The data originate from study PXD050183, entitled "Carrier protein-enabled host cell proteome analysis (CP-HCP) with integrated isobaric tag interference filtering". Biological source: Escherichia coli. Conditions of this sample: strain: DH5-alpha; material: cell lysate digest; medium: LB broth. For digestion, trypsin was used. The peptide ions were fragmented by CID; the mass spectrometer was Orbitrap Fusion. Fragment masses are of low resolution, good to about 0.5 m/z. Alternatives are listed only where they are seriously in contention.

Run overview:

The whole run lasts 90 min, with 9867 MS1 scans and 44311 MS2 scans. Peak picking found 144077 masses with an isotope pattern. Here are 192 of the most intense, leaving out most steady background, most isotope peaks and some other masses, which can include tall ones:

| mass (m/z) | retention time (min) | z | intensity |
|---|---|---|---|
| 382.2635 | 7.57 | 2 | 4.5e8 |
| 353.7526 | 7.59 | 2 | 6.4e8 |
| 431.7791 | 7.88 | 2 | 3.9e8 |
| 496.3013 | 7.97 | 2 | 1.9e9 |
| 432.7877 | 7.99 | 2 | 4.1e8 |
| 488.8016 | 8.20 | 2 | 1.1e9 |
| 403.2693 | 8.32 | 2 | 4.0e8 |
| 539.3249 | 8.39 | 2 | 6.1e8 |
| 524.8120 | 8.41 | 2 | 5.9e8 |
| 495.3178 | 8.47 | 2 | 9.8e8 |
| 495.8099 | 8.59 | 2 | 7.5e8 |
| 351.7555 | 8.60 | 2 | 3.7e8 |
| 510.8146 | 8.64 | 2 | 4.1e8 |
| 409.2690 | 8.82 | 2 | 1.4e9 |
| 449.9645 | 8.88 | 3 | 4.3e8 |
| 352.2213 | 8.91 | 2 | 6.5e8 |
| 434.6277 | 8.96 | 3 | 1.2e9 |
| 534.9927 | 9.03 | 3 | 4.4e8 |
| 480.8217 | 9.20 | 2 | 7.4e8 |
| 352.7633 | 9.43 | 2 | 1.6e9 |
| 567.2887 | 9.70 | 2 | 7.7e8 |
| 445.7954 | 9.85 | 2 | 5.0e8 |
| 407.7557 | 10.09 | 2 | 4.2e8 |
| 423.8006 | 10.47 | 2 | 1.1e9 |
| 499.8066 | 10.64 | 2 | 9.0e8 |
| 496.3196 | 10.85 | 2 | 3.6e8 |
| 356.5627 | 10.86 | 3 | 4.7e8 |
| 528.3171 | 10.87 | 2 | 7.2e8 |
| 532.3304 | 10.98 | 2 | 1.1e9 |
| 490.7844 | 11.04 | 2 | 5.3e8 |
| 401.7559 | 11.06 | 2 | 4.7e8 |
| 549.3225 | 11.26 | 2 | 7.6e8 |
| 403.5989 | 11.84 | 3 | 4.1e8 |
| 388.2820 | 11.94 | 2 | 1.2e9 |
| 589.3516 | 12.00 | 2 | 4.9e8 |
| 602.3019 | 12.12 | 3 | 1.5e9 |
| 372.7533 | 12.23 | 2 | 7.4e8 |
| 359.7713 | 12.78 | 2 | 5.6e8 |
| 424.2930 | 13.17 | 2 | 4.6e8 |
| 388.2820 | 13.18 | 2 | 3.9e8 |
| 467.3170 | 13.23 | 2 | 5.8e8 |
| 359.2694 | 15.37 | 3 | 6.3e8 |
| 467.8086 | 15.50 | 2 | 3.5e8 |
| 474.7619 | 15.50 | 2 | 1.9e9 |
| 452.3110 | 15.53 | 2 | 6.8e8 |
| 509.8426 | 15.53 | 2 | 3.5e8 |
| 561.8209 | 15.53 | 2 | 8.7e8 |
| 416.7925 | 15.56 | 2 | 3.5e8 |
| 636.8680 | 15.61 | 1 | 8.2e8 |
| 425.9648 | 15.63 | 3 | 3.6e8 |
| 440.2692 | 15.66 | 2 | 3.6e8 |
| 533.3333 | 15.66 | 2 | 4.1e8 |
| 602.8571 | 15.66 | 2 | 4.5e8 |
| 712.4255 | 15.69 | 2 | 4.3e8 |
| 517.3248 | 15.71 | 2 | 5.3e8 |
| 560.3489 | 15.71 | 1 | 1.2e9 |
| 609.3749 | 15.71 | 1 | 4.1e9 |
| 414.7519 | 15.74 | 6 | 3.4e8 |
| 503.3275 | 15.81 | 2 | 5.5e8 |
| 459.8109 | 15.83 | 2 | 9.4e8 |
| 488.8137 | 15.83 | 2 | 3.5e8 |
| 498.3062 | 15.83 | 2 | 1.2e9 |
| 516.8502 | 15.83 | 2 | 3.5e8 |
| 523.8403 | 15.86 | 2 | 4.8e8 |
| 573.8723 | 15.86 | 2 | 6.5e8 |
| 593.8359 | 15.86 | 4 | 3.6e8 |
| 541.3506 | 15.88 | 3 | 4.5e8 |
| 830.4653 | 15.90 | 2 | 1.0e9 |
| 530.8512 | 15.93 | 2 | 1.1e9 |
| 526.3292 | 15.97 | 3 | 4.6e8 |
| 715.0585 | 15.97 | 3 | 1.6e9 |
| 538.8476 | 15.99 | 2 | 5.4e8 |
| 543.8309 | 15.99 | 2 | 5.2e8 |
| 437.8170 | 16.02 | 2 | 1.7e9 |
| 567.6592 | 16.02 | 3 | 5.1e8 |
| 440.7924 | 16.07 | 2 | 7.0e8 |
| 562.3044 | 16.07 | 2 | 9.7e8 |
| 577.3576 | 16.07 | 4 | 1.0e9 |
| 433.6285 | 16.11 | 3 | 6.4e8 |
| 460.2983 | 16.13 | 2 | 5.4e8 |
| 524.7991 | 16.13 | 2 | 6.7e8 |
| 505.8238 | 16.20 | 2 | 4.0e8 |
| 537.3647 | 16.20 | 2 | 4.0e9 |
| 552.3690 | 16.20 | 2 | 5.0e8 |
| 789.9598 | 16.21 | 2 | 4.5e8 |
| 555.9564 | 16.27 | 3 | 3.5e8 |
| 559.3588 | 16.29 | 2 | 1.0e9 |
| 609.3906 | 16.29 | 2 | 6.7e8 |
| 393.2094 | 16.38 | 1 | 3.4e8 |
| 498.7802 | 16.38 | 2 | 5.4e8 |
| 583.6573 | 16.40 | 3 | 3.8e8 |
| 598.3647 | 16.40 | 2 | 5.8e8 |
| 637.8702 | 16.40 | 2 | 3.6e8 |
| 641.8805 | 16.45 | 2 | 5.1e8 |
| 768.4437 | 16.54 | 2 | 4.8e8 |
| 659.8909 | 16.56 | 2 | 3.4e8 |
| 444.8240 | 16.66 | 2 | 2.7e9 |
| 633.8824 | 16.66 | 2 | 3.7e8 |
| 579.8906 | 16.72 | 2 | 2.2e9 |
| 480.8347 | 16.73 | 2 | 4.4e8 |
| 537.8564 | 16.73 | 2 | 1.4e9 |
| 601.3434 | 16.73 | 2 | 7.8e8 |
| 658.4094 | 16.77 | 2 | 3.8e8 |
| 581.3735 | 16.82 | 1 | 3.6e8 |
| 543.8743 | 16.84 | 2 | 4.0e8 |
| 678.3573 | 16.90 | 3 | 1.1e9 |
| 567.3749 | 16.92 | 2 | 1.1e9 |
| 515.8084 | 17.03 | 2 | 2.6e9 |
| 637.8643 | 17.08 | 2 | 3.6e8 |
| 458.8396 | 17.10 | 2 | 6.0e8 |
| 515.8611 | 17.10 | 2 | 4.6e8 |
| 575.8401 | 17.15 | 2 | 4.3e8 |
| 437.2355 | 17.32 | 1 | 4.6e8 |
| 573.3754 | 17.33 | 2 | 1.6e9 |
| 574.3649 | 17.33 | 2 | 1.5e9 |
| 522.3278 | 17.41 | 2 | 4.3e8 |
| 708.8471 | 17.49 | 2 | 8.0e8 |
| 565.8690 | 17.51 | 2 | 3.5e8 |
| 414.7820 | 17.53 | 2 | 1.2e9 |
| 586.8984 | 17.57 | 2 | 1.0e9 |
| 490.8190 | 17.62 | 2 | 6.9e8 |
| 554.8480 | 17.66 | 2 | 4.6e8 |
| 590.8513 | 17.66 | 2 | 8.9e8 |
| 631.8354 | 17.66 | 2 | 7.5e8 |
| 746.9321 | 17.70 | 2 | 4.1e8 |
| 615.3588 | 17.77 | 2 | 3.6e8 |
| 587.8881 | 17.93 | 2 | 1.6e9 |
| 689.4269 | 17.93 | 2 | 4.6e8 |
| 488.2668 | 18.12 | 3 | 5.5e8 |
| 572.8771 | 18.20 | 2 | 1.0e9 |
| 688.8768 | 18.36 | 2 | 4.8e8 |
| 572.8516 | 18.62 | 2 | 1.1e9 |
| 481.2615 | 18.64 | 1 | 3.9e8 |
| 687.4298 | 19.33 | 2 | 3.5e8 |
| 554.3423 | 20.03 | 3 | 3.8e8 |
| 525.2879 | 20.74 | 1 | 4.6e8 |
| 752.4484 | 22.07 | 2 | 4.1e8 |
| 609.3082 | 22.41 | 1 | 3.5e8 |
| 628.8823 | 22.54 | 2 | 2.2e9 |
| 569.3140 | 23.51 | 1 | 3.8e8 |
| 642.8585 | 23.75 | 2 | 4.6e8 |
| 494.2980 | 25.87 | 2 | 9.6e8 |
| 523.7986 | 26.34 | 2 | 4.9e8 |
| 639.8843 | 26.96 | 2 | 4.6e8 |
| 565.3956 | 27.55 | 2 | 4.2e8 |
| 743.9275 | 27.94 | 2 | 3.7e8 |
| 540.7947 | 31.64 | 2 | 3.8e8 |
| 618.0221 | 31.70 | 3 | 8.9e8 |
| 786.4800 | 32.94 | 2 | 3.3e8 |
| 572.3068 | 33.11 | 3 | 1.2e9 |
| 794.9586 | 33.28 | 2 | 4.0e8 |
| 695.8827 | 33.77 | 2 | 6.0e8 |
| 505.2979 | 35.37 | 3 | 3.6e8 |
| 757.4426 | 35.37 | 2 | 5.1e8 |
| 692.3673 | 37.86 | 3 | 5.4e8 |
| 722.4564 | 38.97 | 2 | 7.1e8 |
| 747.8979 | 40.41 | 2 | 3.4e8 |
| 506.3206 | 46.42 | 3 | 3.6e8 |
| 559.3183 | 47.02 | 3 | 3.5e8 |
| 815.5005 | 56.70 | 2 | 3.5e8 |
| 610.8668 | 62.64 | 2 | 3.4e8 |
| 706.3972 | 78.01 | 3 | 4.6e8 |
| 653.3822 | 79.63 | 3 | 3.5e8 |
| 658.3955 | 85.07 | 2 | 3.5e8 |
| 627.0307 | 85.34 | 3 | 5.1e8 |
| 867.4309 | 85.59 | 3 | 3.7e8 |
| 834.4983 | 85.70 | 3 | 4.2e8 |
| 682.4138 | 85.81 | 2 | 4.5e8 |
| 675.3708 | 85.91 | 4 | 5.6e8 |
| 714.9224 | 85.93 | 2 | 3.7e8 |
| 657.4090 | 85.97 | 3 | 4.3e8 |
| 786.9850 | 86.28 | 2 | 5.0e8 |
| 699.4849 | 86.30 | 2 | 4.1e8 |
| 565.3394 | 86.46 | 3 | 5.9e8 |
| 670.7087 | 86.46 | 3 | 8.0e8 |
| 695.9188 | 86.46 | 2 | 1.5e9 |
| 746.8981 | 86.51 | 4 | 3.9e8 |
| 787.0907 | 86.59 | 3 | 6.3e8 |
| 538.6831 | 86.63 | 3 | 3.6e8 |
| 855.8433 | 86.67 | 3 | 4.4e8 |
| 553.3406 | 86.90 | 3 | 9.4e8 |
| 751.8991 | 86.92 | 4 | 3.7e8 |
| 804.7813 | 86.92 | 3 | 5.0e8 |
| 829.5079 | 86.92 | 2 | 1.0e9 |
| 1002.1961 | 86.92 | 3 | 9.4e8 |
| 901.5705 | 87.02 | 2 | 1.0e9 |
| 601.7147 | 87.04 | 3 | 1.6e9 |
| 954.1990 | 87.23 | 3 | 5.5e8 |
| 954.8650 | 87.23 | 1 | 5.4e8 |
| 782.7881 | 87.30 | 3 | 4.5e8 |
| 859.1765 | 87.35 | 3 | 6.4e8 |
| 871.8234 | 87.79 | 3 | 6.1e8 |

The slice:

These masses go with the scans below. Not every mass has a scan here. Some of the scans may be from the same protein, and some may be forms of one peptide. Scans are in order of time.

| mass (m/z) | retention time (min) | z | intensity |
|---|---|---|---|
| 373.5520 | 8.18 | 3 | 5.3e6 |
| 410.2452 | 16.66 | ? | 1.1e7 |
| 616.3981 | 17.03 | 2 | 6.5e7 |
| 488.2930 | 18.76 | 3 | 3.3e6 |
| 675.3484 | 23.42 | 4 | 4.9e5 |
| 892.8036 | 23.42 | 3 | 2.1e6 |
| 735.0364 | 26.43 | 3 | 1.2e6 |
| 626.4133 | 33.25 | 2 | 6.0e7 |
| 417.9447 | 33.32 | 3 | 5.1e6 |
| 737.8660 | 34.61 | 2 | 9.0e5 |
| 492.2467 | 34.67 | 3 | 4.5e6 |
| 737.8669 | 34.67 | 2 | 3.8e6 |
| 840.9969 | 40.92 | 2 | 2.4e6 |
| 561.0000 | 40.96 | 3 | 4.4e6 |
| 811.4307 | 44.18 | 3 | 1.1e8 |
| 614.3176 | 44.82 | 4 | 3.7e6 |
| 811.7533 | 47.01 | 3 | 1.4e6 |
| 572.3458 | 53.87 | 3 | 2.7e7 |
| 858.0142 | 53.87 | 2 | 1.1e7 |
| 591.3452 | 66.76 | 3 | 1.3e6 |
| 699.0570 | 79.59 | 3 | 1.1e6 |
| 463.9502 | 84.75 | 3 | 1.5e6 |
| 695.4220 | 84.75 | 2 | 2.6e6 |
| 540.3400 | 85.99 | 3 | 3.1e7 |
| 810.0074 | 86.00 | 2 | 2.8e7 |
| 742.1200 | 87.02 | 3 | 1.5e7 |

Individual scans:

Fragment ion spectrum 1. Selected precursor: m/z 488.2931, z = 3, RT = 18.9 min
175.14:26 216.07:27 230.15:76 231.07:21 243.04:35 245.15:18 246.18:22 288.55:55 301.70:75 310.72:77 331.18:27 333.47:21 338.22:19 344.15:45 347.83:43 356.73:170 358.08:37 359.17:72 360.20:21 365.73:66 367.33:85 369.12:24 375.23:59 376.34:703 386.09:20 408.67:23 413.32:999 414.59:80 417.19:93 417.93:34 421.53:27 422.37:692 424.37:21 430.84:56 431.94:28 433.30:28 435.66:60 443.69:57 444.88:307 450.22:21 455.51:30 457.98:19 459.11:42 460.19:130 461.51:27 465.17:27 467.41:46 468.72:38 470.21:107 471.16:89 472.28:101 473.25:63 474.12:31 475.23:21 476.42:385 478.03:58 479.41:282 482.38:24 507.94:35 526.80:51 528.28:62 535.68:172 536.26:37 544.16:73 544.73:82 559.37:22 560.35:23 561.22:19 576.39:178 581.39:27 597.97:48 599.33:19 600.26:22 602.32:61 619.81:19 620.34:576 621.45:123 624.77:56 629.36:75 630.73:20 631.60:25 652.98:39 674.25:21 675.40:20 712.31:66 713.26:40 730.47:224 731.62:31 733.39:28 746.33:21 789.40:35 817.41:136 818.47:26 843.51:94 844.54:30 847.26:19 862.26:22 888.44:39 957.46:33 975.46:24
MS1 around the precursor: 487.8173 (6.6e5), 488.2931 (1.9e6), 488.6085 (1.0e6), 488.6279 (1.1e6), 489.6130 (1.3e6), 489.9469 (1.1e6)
Rank 1: [TMT6plex]-AGGITTLEDK[TMT6plex], probability 99%
Source protein: Altronate dehydratase (uxaA, P42604)
Fragment matches: 376.34: y1; 620.34: y3; 733.39: y4; 367.33: y4^2; 528.28: b4; 629.36: b5; 730.47: b6; 843.51: b7; 422.37: b7^2; 602.32: y3-H2O; 356.73: b6-H2O^2; 413.32: b7-H2O^2; 621.45: y3 iso1; 731.62: b6 iso1; 844.54: b7 iso1

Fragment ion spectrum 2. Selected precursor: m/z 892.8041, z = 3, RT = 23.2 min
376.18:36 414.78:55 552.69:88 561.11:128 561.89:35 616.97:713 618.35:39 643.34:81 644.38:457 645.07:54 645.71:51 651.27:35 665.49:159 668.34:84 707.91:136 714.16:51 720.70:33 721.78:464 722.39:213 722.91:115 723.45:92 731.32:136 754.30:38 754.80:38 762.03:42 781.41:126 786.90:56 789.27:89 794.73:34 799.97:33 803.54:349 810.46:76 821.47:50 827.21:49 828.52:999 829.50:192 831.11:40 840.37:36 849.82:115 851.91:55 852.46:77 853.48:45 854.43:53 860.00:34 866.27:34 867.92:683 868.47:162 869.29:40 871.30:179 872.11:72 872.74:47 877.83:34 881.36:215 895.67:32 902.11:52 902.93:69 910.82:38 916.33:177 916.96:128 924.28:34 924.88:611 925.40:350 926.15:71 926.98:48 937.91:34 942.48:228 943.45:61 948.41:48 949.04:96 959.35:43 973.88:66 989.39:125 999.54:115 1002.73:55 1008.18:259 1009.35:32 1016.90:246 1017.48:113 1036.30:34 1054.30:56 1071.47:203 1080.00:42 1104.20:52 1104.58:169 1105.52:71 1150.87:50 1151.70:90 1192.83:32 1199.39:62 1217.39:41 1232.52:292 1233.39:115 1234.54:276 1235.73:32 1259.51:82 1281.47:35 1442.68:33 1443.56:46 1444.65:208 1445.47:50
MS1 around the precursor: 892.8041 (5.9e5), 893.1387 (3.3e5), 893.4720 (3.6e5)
Rank 1: [TMT6plex]-QYFIAHDQPIYENPSPGNK[TMT6plex], probability 99%
Source protein: Altronate dehydratase (uxaA, P42604)
Fragment matches: 376.18: y1; 644.38: y4; 731.32: y5; 828.52: y6; 942.48: y7; 1071.47: y8; 1234.54: y9; 1444.65: y11; 786.90: y12^2; 948.41: y15^2; 668.34: b3; 781.41: b4; 852.46: b5; 989.39: b6; 1104.58: b7; 552.69: b7^2; 1232.52: b8; 616.97: b8^2; 1442.68: b10; 721.78: b10^2; 803.54: b11^2; 867.92: b12^2; 924.88: b13^2; 1016.90: b15^2; 810.46: y6-H2O; 651.27: b3-NH3; 665.49: b9^2 or y10-H2O^2; 916.33: b13-NH3^2 or b13-H2O^2; 829.50: y6 iso1; 853.48: b5 iso1; 943.45: y7 iso1; 1105.52: b7 iso1; 1233.39: b8 iso1; 1235.73: y9 iso1; 1445.47: y11 iso1

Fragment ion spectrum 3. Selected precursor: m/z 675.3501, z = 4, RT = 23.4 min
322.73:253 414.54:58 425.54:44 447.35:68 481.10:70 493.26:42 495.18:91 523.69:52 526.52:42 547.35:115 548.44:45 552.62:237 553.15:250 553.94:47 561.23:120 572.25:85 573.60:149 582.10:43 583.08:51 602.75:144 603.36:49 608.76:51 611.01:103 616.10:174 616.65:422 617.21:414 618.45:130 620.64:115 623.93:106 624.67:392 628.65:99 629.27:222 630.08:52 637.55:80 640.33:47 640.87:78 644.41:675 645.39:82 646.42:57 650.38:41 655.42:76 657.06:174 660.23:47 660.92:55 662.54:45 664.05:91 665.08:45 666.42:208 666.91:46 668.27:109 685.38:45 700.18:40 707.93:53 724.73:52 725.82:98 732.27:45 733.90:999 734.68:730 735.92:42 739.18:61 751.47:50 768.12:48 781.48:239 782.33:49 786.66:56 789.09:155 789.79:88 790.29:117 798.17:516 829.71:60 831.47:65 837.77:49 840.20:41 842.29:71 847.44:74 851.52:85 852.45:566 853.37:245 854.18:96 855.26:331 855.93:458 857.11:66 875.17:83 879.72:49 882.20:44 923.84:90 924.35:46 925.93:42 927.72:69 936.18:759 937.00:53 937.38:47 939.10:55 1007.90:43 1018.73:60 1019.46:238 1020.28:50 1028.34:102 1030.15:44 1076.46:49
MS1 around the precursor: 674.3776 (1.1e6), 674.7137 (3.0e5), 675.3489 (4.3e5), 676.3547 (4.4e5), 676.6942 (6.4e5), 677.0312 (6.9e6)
Relative to scan 2, this peptide measures about 21.98 Da heavier. Shared peaks include that scan's b3, b4, b5, b8^2 and y4. Shifted by that mass, divided by the ion's charge: scan 2's b13^2 to 936.18, b15^2 to 1028.34, y12^2 to 798.17.
Rank 1: [TMT6plex]-QYFIAHDQPIYENPSPGNK[TMT6plex] + a sodium ion in place of a proton (+21.982 Da) (site open), probability 90%
Source protein: Altronate dehydratase (uxaA, P42604)
Fragment matches: 547.35: y3; 644.41: y4; 322.73: y4^2; 629.27: y9^2; 733.90: y11^2; 798.17: y12^2; 855.26: y13^2; 923.84: y14^2; 668.27: b3; 781.48: b4; 852.45: b5; 617.21: b8^2; 936.18: b13^2; 1028.34: b15^2; 789.09: y12-H2O^2; 650.38: b3-H2O; 493.26: a2; 548.44: y3 iso1; 645.39: y4 iso1; 782.33: b4 iso1; 853.37: b5 iso1

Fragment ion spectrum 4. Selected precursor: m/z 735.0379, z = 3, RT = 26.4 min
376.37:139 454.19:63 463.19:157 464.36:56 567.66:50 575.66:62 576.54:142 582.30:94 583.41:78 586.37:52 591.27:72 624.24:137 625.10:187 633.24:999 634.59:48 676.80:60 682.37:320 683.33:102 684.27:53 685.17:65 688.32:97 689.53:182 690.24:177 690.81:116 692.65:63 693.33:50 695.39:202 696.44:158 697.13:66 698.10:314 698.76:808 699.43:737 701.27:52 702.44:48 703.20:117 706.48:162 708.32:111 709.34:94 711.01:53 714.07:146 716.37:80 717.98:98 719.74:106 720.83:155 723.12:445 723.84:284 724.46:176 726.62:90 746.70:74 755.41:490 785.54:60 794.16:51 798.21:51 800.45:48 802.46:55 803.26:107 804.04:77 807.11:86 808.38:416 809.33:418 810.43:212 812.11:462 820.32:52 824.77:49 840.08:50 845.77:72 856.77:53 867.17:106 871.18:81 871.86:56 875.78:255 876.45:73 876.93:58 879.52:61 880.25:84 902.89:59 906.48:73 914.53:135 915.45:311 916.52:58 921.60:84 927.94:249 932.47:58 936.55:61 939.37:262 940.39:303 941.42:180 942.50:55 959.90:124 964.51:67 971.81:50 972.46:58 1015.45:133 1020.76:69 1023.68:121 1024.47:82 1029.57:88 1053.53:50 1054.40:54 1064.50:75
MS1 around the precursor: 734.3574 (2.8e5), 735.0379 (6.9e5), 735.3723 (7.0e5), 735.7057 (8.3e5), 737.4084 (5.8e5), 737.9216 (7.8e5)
Rank 1: AAPDVQLLMNDSQNDQSK[TMT6plex], probability 99%
Source protein: D-galactose/methyl-galactoside binding periplasmic protein MglB (mglB, P0AEE5)
Fragment matches: 376.37: y1; 463.19: y2; 591.27: y3; 706.48: y4; 820.32: y5; 633.24: y9^2; 698.76: y10^2; 875.78: y13^2; 454.19: b5; 582.30: b6; 695.39: b7; 808.38: b8; 939.37: b9; 1053.53: b10; 807.11: b15^2; 871.18: b16^2; 914.53: b17^2; 688.32: y4-H2O; 464.36: y2 iso1

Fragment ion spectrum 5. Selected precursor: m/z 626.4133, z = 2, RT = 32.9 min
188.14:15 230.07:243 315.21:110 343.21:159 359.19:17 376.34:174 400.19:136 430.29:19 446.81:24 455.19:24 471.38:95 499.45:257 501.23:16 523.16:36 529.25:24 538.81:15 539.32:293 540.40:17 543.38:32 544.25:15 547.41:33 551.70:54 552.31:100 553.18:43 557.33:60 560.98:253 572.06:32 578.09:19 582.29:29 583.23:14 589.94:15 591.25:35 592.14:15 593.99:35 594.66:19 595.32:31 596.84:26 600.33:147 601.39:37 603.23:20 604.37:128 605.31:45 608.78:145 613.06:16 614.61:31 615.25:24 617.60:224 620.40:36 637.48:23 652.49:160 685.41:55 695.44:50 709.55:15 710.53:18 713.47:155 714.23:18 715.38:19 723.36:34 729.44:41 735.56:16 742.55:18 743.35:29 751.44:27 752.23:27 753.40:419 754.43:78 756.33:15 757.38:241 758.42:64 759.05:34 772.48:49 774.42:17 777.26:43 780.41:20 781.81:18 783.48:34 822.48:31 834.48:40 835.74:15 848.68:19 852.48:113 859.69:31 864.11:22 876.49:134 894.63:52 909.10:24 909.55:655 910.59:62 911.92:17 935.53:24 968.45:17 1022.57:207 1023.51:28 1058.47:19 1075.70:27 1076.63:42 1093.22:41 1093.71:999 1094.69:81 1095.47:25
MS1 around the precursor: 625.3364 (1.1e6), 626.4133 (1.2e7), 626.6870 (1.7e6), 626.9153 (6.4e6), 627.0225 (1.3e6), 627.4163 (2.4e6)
Rank 1: [TMT6plex]-IGVTIYK[TMT6plex], probability 99%
Source protein: D-galactose/methyl-galactoside binding periplasmic protein MglB (mglB, P0AEE5)
Fragment matches: 376.34: y1; 539.32: y2; 652.49: y3; 753.40: y4; 852.48: y5; 909.55: y6; 343.21: b1; 400.19: b2; 499.45: b3; 600.33: b4; 713.47: b5; 876.49: b6; 834.48: y5-H2O; 582.29: b4-H2O; 695.44: b5-H2O; 315.21: a1; 471.38: a3; 685.41: a5; 617.60: precursor-H2O^2; 540.40: y2 iso1; 583.23: b4-H2O iso1; 601.39: b4 iso1; 754.43: y4 iso1; 910.59: y6 iso1

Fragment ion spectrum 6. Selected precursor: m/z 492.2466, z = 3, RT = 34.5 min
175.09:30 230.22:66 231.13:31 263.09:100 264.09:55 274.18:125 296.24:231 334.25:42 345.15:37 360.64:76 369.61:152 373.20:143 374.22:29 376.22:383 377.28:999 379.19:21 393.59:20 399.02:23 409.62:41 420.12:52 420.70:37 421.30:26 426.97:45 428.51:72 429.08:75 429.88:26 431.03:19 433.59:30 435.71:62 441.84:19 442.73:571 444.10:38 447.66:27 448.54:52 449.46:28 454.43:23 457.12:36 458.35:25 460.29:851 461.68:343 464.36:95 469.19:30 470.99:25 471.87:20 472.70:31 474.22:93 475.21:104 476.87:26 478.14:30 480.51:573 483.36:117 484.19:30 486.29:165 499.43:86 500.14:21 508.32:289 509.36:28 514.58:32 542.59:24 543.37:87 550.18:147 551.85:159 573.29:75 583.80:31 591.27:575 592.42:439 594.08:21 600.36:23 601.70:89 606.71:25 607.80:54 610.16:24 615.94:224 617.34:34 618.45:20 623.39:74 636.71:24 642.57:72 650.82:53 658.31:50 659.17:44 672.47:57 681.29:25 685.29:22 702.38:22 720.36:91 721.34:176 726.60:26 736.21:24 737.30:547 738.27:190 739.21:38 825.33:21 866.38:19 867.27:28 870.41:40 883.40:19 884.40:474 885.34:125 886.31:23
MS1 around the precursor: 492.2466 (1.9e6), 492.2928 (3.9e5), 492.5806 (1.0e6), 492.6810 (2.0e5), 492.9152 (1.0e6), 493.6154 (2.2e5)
Rank 1: [TMT6plex]-YDDNFMSVVR, probability 99%
Source protein: D-galactose/methyl-galactoside binding periplasmic protein MglB (mglB, P0AEE5)
Fragment matches: 175.09: y1; 274.18: y2; 373.20: y3; 460.29: y4; 591.27: y5; 296.24: y5^2; 369.61: y6^2; 737.30: b4; 884.40: b5; 442.73: b5^2; 551.85: b7^2; 601.70: b8^2; 721.34: y6-NH3; 475.21: y8-H2O^2; 499.43: b6-H2O^2; 508.32: b2 or b6^2; 720.36: y6-H2O or b4-NH3; 486.29: precursor-H2O^3; 374.22: y3 iso1; 738.27: b4 iso1; 885.34: b5 iso1

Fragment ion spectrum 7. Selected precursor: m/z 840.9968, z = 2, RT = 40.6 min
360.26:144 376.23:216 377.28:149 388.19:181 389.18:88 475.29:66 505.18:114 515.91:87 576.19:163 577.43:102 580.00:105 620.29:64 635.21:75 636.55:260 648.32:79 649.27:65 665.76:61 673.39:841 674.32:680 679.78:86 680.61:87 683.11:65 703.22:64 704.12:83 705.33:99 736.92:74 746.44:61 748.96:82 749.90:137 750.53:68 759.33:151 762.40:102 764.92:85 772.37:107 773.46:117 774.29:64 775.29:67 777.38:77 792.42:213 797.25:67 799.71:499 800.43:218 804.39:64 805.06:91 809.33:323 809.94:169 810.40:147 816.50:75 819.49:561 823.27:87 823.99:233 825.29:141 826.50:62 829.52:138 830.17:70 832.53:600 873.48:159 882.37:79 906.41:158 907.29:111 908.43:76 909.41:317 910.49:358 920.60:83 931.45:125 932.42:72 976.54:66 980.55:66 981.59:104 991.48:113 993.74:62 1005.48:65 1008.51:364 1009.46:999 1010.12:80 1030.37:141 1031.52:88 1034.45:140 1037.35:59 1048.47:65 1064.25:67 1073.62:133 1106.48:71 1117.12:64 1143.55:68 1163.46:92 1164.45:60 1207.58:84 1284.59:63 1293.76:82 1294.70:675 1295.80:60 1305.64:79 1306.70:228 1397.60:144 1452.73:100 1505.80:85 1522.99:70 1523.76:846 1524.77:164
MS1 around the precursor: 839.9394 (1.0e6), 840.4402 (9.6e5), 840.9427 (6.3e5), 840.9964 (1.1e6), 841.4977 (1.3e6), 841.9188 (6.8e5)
Rank 1: [TMT6plex]-GTPYGGFVPTVK[TMT6plex], probability 99%
Source protein: Altronate dehydratase (uxaA, P42604)
Fragment matches: 376.23: y1; 475.29: y2; 673.39: y4; 772.37: y5; 976.54: y7; 1293.76: y10; 388.19: b2; 648.32: b4; 705.33: b5; 762.40: b6; 909.41: b7; 1008.51: b8; 1305.64: b11; 360.26: a2; 620.29: a4; 980.55: a8

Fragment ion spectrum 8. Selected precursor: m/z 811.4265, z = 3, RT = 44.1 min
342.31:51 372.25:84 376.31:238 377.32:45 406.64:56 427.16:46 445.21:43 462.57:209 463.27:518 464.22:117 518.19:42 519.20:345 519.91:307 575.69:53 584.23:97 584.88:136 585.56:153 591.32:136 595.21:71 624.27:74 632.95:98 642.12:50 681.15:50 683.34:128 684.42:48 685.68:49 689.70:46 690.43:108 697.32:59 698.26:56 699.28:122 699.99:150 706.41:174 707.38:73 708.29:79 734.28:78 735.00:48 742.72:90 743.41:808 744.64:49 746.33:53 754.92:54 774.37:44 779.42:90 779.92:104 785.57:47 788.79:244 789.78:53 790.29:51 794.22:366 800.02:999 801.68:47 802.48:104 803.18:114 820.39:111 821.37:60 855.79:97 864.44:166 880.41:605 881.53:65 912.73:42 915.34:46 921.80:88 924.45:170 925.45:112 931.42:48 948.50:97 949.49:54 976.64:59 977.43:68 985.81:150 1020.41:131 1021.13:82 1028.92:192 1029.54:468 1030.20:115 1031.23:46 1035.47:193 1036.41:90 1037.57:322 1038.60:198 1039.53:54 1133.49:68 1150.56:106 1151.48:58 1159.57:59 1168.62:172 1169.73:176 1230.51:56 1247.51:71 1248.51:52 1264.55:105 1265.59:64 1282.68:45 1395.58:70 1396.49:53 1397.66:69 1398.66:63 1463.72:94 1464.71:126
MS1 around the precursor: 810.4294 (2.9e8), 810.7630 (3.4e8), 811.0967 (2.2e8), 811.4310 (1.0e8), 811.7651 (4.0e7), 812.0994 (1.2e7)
Relative to scan 4, this peptide measures about 229.17 Da heavier. The peaks in common include that scan's y1, y2, y3, y4 and y5. Shifted by that mass: that scan's b5 to 683.34, b7 to 924.45, b8 to 1037.57, b9 to 1168.62, b10 to 1282.68.
Rank 1: [TMT6plex]-AAPDVQLLMNDSQNDQSK[TMT6plex], probability 99%
Source protein: D-galactose/methyl-galactoside binding periplasmic protein MglB (mglB, P0AEE5)
Fragment matches: 376.31: y1; 463.27: y2; 591.32: y3; 706.41: y4; 820.39: y5; 948.50: y6; 1035.47: y7; 518.19: y7^2; 1150.56: y8; 1264.55: y9; 1395.58: y10; 754.92: y11^2; 372.25: b2; 584.23: b4; 683.34: b5; 924.45: b7; 1037.57: b8; 519.20: b8^2; 1168.62: b9; 584.88: b9^2; 1282.68: b10; 1397.66: b11; 699.28: b11^2; 742.72: b12^2; 921.80: b15^2; 985.81: b16^2; 1028.92: b17^2; 445.21: y2-H2O; 931.42: y6-NH3; 1133.49: y8-NH3; 1247.51: y9-NH3; 690.43: b11-H2O^2; 632.95: y9^2 or b10-H2O^2; 802.48: y12-H2O^2 or y5-H2O; 377.32: y1 iso1; 464.22: y2 iso1; 684.42: b5 iso1; 707.38: y4 iso1; 821.37: y5 iso1; 925.45: b7 iso1; 949.49: y6 iso1; 1036.41: y7 iso1; 1038.60: b8 iso1; 1151.48: y8 iso1; 1248.51: y9-NH3 iso1; 1396.49: y10 iso1; 1398.66: b11 iso1

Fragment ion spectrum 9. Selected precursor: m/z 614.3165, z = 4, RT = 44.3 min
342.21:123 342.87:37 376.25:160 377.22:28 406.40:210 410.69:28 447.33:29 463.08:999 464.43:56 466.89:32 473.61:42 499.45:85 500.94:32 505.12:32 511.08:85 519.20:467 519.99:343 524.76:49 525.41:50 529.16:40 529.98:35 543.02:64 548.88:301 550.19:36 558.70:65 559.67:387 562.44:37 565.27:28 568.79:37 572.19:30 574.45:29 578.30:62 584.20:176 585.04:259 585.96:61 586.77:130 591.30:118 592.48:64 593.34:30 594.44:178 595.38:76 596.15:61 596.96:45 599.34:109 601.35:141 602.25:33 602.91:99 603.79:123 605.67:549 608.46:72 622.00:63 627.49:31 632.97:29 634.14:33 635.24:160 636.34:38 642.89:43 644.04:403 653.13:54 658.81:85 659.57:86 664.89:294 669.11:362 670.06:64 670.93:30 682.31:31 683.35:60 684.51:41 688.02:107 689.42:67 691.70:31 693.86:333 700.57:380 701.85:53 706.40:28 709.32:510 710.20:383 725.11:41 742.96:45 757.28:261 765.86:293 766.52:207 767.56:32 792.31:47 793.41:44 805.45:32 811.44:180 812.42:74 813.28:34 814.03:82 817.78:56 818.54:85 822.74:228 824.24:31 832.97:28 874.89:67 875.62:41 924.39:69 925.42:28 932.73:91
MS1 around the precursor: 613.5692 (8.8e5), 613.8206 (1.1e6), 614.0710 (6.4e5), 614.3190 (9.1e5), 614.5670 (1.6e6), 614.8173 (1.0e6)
Relative to scan 8, this peptide measures about 21.98 Da heavier. Shared peaks include scan 8's b4, b5, b7, b9^2, y1, y2, y3 and y4. Moved by the same mass, divided by the ion's charge: that scan's b15^2 to 932.73, y11^2 to 765.86.
Rank 1: [TMT6plex]-AAPDVQLLMNDSQNDQSK[TMT6plex] plus a sodium ion in place of a proton (+21.982 Da), site not determined, probability 90%
Source protein: D-galactose/methyl-galactoside binding periplasmic protein MglB (mglB, P0AEE5)
Fragment matches: 376.25: y1; 463.08: y2; 591.30: y3; 706.40: y4; 586.77: y8^2; 644.04: y9^2; 709.32: y10^2; 765.86: y11^2; 822.74: y12^2; 584.20: b4; 683.35: b5; 811.44: b6; 924.39: b7; 585.04: b9^2; 932.73: b15^2; 377.22: y1 iso1; 812.42: b6 iso1; 925.42: b7 iso1

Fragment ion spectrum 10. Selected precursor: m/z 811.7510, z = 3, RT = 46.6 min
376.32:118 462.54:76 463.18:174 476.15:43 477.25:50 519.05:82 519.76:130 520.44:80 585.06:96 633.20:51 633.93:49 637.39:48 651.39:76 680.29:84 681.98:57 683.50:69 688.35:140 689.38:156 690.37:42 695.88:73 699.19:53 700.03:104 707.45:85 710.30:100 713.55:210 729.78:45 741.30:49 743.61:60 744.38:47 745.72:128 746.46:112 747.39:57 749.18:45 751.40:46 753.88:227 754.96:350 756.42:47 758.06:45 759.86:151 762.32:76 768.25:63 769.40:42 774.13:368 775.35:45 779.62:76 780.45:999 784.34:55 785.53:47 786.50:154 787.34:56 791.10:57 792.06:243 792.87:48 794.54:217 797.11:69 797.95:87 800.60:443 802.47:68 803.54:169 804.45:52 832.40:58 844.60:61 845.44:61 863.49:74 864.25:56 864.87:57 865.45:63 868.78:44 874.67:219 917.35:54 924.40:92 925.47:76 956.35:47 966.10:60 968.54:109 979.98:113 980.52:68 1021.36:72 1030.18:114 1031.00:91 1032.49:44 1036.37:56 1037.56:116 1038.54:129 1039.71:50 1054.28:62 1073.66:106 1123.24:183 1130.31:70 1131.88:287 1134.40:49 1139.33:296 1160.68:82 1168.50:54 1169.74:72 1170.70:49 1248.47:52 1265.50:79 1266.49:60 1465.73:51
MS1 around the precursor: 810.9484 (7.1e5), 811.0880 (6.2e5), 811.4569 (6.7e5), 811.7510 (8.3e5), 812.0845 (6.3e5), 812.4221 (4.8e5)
Rank 1: [TMT6plex]-AAPDVQLLMNDSQNDQ[Deamidated]SK[TMT6plex], probability 25%; else [TMT6plex]-AAPDVQLLMN[Deamidated]DSQNDQSK[TMT6plex], probability 25%; else [TMT6plex]-AAPDVQ[Deamidated]LLMNDSQNDQSK[TMT6plex], probability 25%; else [TMT6plex]-AAPDVQLLMNDSQN[Deamidated]DQSK[TMT6plex], probability 15%
Source protein: D-galactose/methyl-galactoside binding periplasmic protein MglB (mglB, P0AEE5)
Fragment matches under the best match: 376.32: y1; 463.18: y2; 707.45: y4; 1036.37: y7; 1265.50: y9; 754.96: y11^2; 924.40: b7; 1037.56: b8; 1168.50: b9; 585.06: b9^2; 689.38: y4-H2O; 746.46: y11-H2O^2; 797.95: b13-H2O^2; 690.37: y4-H2O iso1; 1266.49: y9 iso1

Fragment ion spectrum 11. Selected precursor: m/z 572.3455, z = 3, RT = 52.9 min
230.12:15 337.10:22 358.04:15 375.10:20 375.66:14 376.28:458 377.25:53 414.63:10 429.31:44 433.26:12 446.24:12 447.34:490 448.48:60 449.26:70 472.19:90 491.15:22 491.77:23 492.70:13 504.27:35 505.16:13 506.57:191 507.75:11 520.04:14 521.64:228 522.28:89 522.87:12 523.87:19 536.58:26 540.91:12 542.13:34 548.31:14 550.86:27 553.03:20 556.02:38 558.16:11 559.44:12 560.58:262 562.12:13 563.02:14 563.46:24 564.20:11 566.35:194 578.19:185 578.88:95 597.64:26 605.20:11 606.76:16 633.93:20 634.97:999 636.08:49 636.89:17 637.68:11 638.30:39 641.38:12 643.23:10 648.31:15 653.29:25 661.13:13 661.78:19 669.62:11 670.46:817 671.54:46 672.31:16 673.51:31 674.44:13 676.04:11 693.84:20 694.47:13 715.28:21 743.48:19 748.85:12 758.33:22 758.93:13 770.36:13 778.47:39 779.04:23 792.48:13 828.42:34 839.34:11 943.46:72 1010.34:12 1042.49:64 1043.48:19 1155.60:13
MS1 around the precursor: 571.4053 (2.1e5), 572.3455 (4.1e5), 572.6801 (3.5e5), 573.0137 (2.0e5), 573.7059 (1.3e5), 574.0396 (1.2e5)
Rank 1: [TMT6plex]-QNDQIDVLLAK[TMT6plex], probability 99%
Source protein: D-galactose/methyl-galactoside binding periplasmic protein MglB (mglB, P0AEE5)
Fragment matches: 376.28: y1; 447.34: y2; 560.58: y3; 673.51: y4; 715.28: b4; 828.42: b5; 943.46: b6; 1042.49: b7; 521.64: b7^2; 578.19: b8^2; 634.97: b9^2; 670.46: b10^2; 429.31: y2-H2O; 556.02: y8-H2O^2; 472.19: b2 or b6^2; 566.35: precursor-H2O^3; 377.25: y1 iso1; 448.48: y2 iso1; 674.44: y4 iso1; 1043.48: b7 iso1

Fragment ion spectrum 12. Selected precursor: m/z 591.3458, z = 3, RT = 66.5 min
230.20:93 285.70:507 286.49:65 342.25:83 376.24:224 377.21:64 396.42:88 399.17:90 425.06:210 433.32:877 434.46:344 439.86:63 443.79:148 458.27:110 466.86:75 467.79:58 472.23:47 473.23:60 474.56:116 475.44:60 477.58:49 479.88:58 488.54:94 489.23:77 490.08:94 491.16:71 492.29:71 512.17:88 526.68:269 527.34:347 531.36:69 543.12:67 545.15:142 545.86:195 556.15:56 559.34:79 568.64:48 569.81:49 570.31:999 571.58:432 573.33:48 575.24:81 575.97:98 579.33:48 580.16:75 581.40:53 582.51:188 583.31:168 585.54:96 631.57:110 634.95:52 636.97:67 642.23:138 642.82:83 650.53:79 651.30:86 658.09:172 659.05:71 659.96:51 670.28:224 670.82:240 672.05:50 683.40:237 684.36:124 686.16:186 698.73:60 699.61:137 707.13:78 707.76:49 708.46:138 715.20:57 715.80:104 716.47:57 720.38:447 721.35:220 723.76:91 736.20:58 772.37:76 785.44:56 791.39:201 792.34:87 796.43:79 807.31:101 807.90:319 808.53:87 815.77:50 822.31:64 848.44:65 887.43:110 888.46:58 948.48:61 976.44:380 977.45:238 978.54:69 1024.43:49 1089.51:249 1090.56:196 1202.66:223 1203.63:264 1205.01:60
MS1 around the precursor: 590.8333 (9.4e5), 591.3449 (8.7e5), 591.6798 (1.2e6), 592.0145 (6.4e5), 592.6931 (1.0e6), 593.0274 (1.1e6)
Rank 1: [TMT6plex]-IDFDAGQLIHGK[TMT6plex], probability 99%
Source protein: Altronate dehydratase (uxaA, P42604)
Fragment matches: 376.24: y1; 433.32: y2; 570.31: y3; 285.70: y3^2; 683.40: y4; 342.25: y4^2; 796.43: y5; 526.68: y8^2; 658.09: y10^2; 458.27: b2; 720.38: b4; 791.39: b5; 848.44: b6; 976.44: b7; 1089.51: b8; 545.15: b8^2; 1202.66: b9; 670.82: b10^2; 585.54: precursor-H2O^3; 377.21: y1 iso1; 434.46: y2 iso1; 684.36: y4 iso1; 721.35: b4 iso1; 792.34: b5 iso1; 977.45: b7 iso1; 1090.56: b8 iso1

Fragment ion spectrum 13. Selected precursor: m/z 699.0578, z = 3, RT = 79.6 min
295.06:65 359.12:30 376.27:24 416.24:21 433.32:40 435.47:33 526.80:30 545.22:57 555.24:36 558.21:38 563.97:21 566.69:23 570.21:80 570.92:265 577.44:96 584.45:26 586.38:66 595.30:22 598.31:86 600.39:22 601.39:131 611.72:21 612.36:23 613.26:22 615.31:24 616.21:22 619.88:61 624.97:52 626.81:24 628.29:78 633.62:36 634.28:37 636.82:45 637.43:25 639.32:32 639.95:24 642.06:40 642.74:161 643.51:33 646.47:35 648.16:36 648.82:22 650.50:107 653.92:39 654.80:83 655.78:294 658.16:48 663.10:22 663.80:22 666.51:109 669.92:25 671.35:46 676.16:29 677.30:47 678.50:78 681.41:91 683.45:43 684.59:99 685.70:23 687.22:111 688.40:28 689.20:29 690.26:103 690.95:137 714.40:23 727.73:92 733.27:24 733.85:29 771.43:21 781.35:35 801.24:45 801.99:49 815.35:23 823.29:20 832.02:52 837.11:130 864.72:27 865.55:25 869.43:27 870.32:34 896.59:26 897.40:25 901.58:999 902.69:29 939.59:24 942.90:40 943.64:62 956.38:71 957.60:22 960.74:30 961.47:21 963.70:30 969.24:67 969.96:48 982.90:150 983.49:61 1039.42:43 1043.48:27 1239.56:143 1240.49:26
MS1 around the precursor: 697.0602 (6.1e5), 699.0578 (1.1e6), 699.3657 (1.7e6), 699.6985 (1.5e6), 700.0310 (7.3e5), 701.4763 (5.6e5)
Relative to scan 12, the neutral mass is about 323.14 Da heavier. Shared peaks include that scan's y1, y2, y3 and y4. Moved by the same mass: scan 12's b2 to 781.35 (b4 here), b4 to 1043.48 (b6 here).
Rank 1: [TMT6plex]-HWIDFDAGQLIHGK[TMT6plex], probability 90%
Source protein: Altronate dehydratase (uxaA, P42604)
Fragment matches: 376.27: y1; 433.32: y2; 570.21: y3; 683.45: y4; 666.51: b3; 781.35: b4; 1043.48: b6; 650.50: b9^2; 577.44: b8-H2O^2 or y13^3

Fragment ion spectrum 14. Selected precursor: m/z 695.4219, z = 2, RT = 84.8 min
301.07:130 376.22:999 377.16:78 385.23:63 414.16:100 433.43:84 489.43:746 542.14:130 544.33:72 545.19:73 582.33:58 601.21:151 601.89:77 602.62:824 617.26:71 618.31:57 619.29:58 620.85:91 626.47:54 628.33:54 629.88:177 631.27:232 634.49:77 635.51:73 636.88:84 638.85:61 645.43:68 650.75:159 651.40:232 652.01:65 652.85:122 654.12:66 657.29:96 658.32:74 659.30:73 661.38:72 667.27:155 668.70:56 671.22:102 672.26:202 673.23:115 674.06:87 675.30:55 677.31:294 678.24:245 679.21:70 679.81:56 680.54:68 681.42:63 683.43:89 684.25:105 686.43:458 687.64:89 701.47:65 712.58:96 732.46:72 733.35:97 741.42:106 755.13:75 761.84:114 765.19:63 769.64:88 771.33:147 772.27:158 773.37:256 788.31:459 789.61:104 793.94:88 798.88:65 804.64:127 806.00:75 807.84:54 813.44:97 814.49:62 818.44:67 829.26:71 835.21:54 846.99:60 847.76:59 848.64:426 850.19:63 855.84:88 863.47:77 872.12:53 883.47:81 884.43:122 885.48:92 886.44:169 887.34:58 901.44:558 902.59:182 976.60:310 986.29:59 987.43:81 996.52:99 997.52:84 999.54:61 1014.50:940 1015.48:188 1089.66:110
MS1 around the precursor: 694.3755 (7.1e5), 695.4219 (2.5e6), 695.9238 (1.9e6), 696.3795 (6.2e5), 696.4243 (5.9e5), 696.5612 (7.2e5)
Rank 1: DGQIQFVLLK[TMT6plex], probability 99%
Source protein: D-galactose/methyl-galactoside binding periplasmic protein MglB (mglB, P0AEE5)
Fragment matches: 376.22: y1; 489.43: y2; 701.47: y4; 848.64: y5; 976.60: y6; 1089.66: y7; 301.07: b3; 414.16: b4; 542.14: b5; 788.31: b7; 901.44: b8; 1014.50: b9; 683.43: y4-H2O; 671.22: b6-H2O; 672.26: b6-NH3; 771.33: b7-NH3; 883.47: b8-H2O; 884.43: b8-NH3; 996.52: b9-H2O; 686.43: precursor-H2O^2; 377.16: y1 iso1; 673.23: b6-NH3 iso1; 902.59: b8 iso1; 1015.48: b9 iso1

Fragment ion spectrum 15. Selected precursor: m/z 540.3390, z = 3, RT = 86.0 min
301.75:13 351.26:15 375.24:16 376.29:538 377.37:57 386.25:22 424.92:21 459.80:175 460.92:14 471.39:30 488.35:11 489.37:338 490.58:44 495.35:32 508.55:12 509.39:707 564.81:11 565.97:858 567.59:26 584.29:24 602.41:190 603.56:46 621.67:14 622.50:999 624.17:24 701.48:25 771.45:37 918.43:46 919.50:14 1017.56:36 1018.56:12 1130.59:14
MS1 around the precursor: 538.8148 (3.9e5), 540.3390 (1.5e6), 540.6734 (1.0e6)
Relative to scan 14, this peptide measures about 229.17 Da heavier. The peaks in common include scan 14's y1, y2 and y4. Moved by the same mass: scan 14's b5 to 771.45, b7 to 1017.56, b8 to 1130.59.
Rank 1: [TMT6plex]-DGQIQFVLLK[TMT6plex], probability 99%
Source protein: D-galactose/methyl-galactoside binding periplasmic protein MglB (mglB, P0AEE5)
Fragment matches: 376.29: y1; 489.37: y2; 602.41: y3; 701.48: y4; 424.92: y5^2; 771.45: b5; 386.25: b5^2; 918.43: b6; 459.80: b6^2; 1017.56: b7; 509.39: b7^2; 1130.59: b8; 565.97: b8^2; 622.50: b9^2; 471.39: y2-H2O; 603.56: y3 iso1; 919.50: b6 iso1; 1018.56: b7 iso1

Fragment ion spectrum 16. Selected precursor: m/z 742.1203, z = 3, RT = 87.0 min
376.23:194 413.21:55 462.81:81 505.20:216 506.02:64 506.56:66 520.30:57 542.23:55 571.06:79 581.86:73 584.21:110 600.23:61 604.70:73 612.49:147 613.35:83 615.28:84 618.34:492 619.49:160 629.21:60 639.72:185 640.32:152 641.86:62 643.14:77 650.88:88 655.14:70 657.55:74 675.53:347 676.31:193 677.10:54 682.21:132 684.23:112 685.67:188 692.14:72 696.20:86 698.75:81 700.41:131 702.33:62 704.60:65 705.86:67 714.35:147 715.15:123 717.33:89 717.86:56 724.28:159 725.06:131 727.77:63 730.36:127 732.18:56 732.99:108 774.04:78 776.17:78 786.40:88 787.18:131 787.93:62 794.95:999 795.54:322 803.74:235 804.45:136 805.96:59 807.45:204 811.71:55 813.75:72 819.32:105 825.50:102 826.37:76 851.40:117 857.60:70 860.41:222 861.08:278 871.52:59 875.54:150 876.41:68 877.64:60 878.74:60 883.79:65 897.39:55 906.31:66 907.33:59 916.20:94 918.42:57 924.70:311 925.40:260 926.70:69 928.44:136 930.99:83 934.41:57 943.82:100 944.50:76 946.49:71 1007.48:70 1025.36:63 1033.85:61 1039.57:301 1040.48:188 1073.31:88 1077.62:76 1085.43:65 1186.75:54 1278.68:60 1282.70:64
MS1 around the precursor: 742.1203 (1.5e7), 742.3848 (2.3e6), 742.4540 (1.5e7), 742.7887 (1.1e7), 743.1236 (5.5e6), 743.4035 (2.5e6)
Rank 1: [TMT6plex]-ALAINLVDPAAAGTVIEK[TMT6plex], probability 99%
Source protein: D-galactose/methyl-galactoside binding periplasmic protein MglB (mglB, P0AEE5)
Fragment matches: 376.23: y1; 505.20: y2; 618.34: y3; 717.33: y4; 875.54: y6; 946.49: y7; 650.88: y11^2; 825.50: b6; 1039.57: b8; 1278.68: b11; 640.32: b11^2; 675.53: b12^2; 804.45: b15^2; 860.41: b16^2; 1282.70: y11-H2O; 807.45: b6-H2O; 794.95: b15-H2O^2; 916.20: b17-H2O^2; 700.41: y12^2 or y4-NH3; 924.70: b7 or b17^2; 506.02: y2 iso1; 619.49: y3 iso1; 876.41: y6 iso1; 1040.48: b8 iso1

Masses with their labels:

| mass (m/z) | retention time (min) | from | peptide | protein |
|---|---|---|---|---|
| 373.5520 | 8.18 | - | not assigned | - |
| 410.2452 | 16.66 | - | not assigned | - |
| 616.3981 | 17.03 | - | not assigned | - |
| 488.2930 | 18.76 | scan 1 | [TMT6plex]-AGGITTLEDK[TMT6plex] | uxaA |
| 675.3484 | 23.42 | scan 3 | [TMT6plex]-QYFIAHDQPIYENPSPGNK[TMT6plex] with a sodium ion in place of a proton (+21.982 Da) (unlocalised) | uxaA |
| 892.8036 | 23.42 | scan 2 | [TMT6plex]-QYFIAHDQPIYENPSPGNK[TMT6plex] | uxaA |
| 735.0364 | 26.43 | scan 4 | AAPDVQLLMNDSQNDQSK[TMT6plex] | mglB |
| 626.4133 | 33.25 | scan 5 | [TMT6plex]-IGVTIYK[TMT6plex] | mglB |
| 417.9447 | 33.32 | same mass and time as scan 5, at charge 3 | [TMT6plex]-IGVTIYK[TMT6plex] | mglB |
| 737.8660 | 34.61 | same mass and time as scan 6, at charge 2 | [TMT6plex]-YDDNFMSVVR | mglB |
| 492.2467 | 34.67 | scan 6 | [TMT6plex]-YDDNFMSVVR | mglB |
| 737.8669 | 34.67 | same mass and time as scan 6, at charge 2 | [TMT6plex]-YDDNFMSVVR | mglB |
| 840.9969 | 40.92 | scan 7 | [TMT6plex]-GTPYGGFVPTVK[TMT6plex] | uxaA |
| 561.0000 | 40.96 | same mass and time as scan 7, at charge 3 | [TMT6plex]-GTPYGGFVPTVK[TMT6plex] | uxaA |
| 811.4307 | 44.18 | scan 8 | [TMT6plex]-AAPDVQLLMNDSQNDQSK[TMT6plex] | mglB |
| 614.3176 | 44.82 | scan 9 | [TMT6plex]-AAPDVQLLMNDSQNDQSK[TMT6plex] plus a sodium ion in place of a proton (+21.982 Da), site not determined | mglB |
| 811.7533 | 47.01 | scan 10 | [TMT6plex]-AAPDVQLLMNDSQNDQ[Deamidated]SK[TMT6plex] (site uncertain) | mglB |
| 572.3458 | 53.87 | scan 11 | [TMT6plex]-QNDQIDVLLAK[TMT6plex] | mglB |
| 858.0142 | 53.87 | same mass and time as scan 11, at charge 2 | [TMT6plex]-QNDQIDVLLAK[TMT6plex] | mglB |
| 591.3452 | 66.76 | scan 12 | [TMT6plex]-IDFDAGQLIHGK[TMT6plex] | uxaA |
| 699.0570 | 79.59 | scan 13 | [TMT6plex]-HWIDFDAGQLIHGK[TMT6plex] | uxaA |
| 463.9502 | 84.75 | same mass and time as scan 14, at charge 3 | DGQIQFVLLK[TMT6plex] | mglB |
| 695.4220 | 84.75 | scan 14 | DGQIQFVLLK[TMT6plex] | mglB |
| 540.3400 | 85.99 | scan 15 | [TMT6plex]-DGQIQFVLLK[TMT6plex] | mglB |
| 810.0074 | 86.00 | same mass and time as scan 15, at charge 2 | [TMT6plex]-DGQIQFVLLK[TMT6plex] | mglB |
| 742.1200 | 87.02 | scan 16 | [TMT6plex]-ALAINLVDPAAAGTVIEK[TMT6plex] | mglB |

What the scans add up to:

- Scans 1, 2, 3, 7, 12 and 13: 5 peptides of Altronate dehydratase (uxaA, P42604). These scans cover residues 330-358, 417-428 and 441-454 of its 495 residues.
- Scans 4, 5, 6, 8, 9, 10, 11, 14, 15 and 16: 6 peptides of D-galactose/methyl-galactoside binding periplasmic protein MglB (mglB, P0AEE5). These scans cover residues 28-44, 53-81, 85-102 and 161-170 of its 332 residues.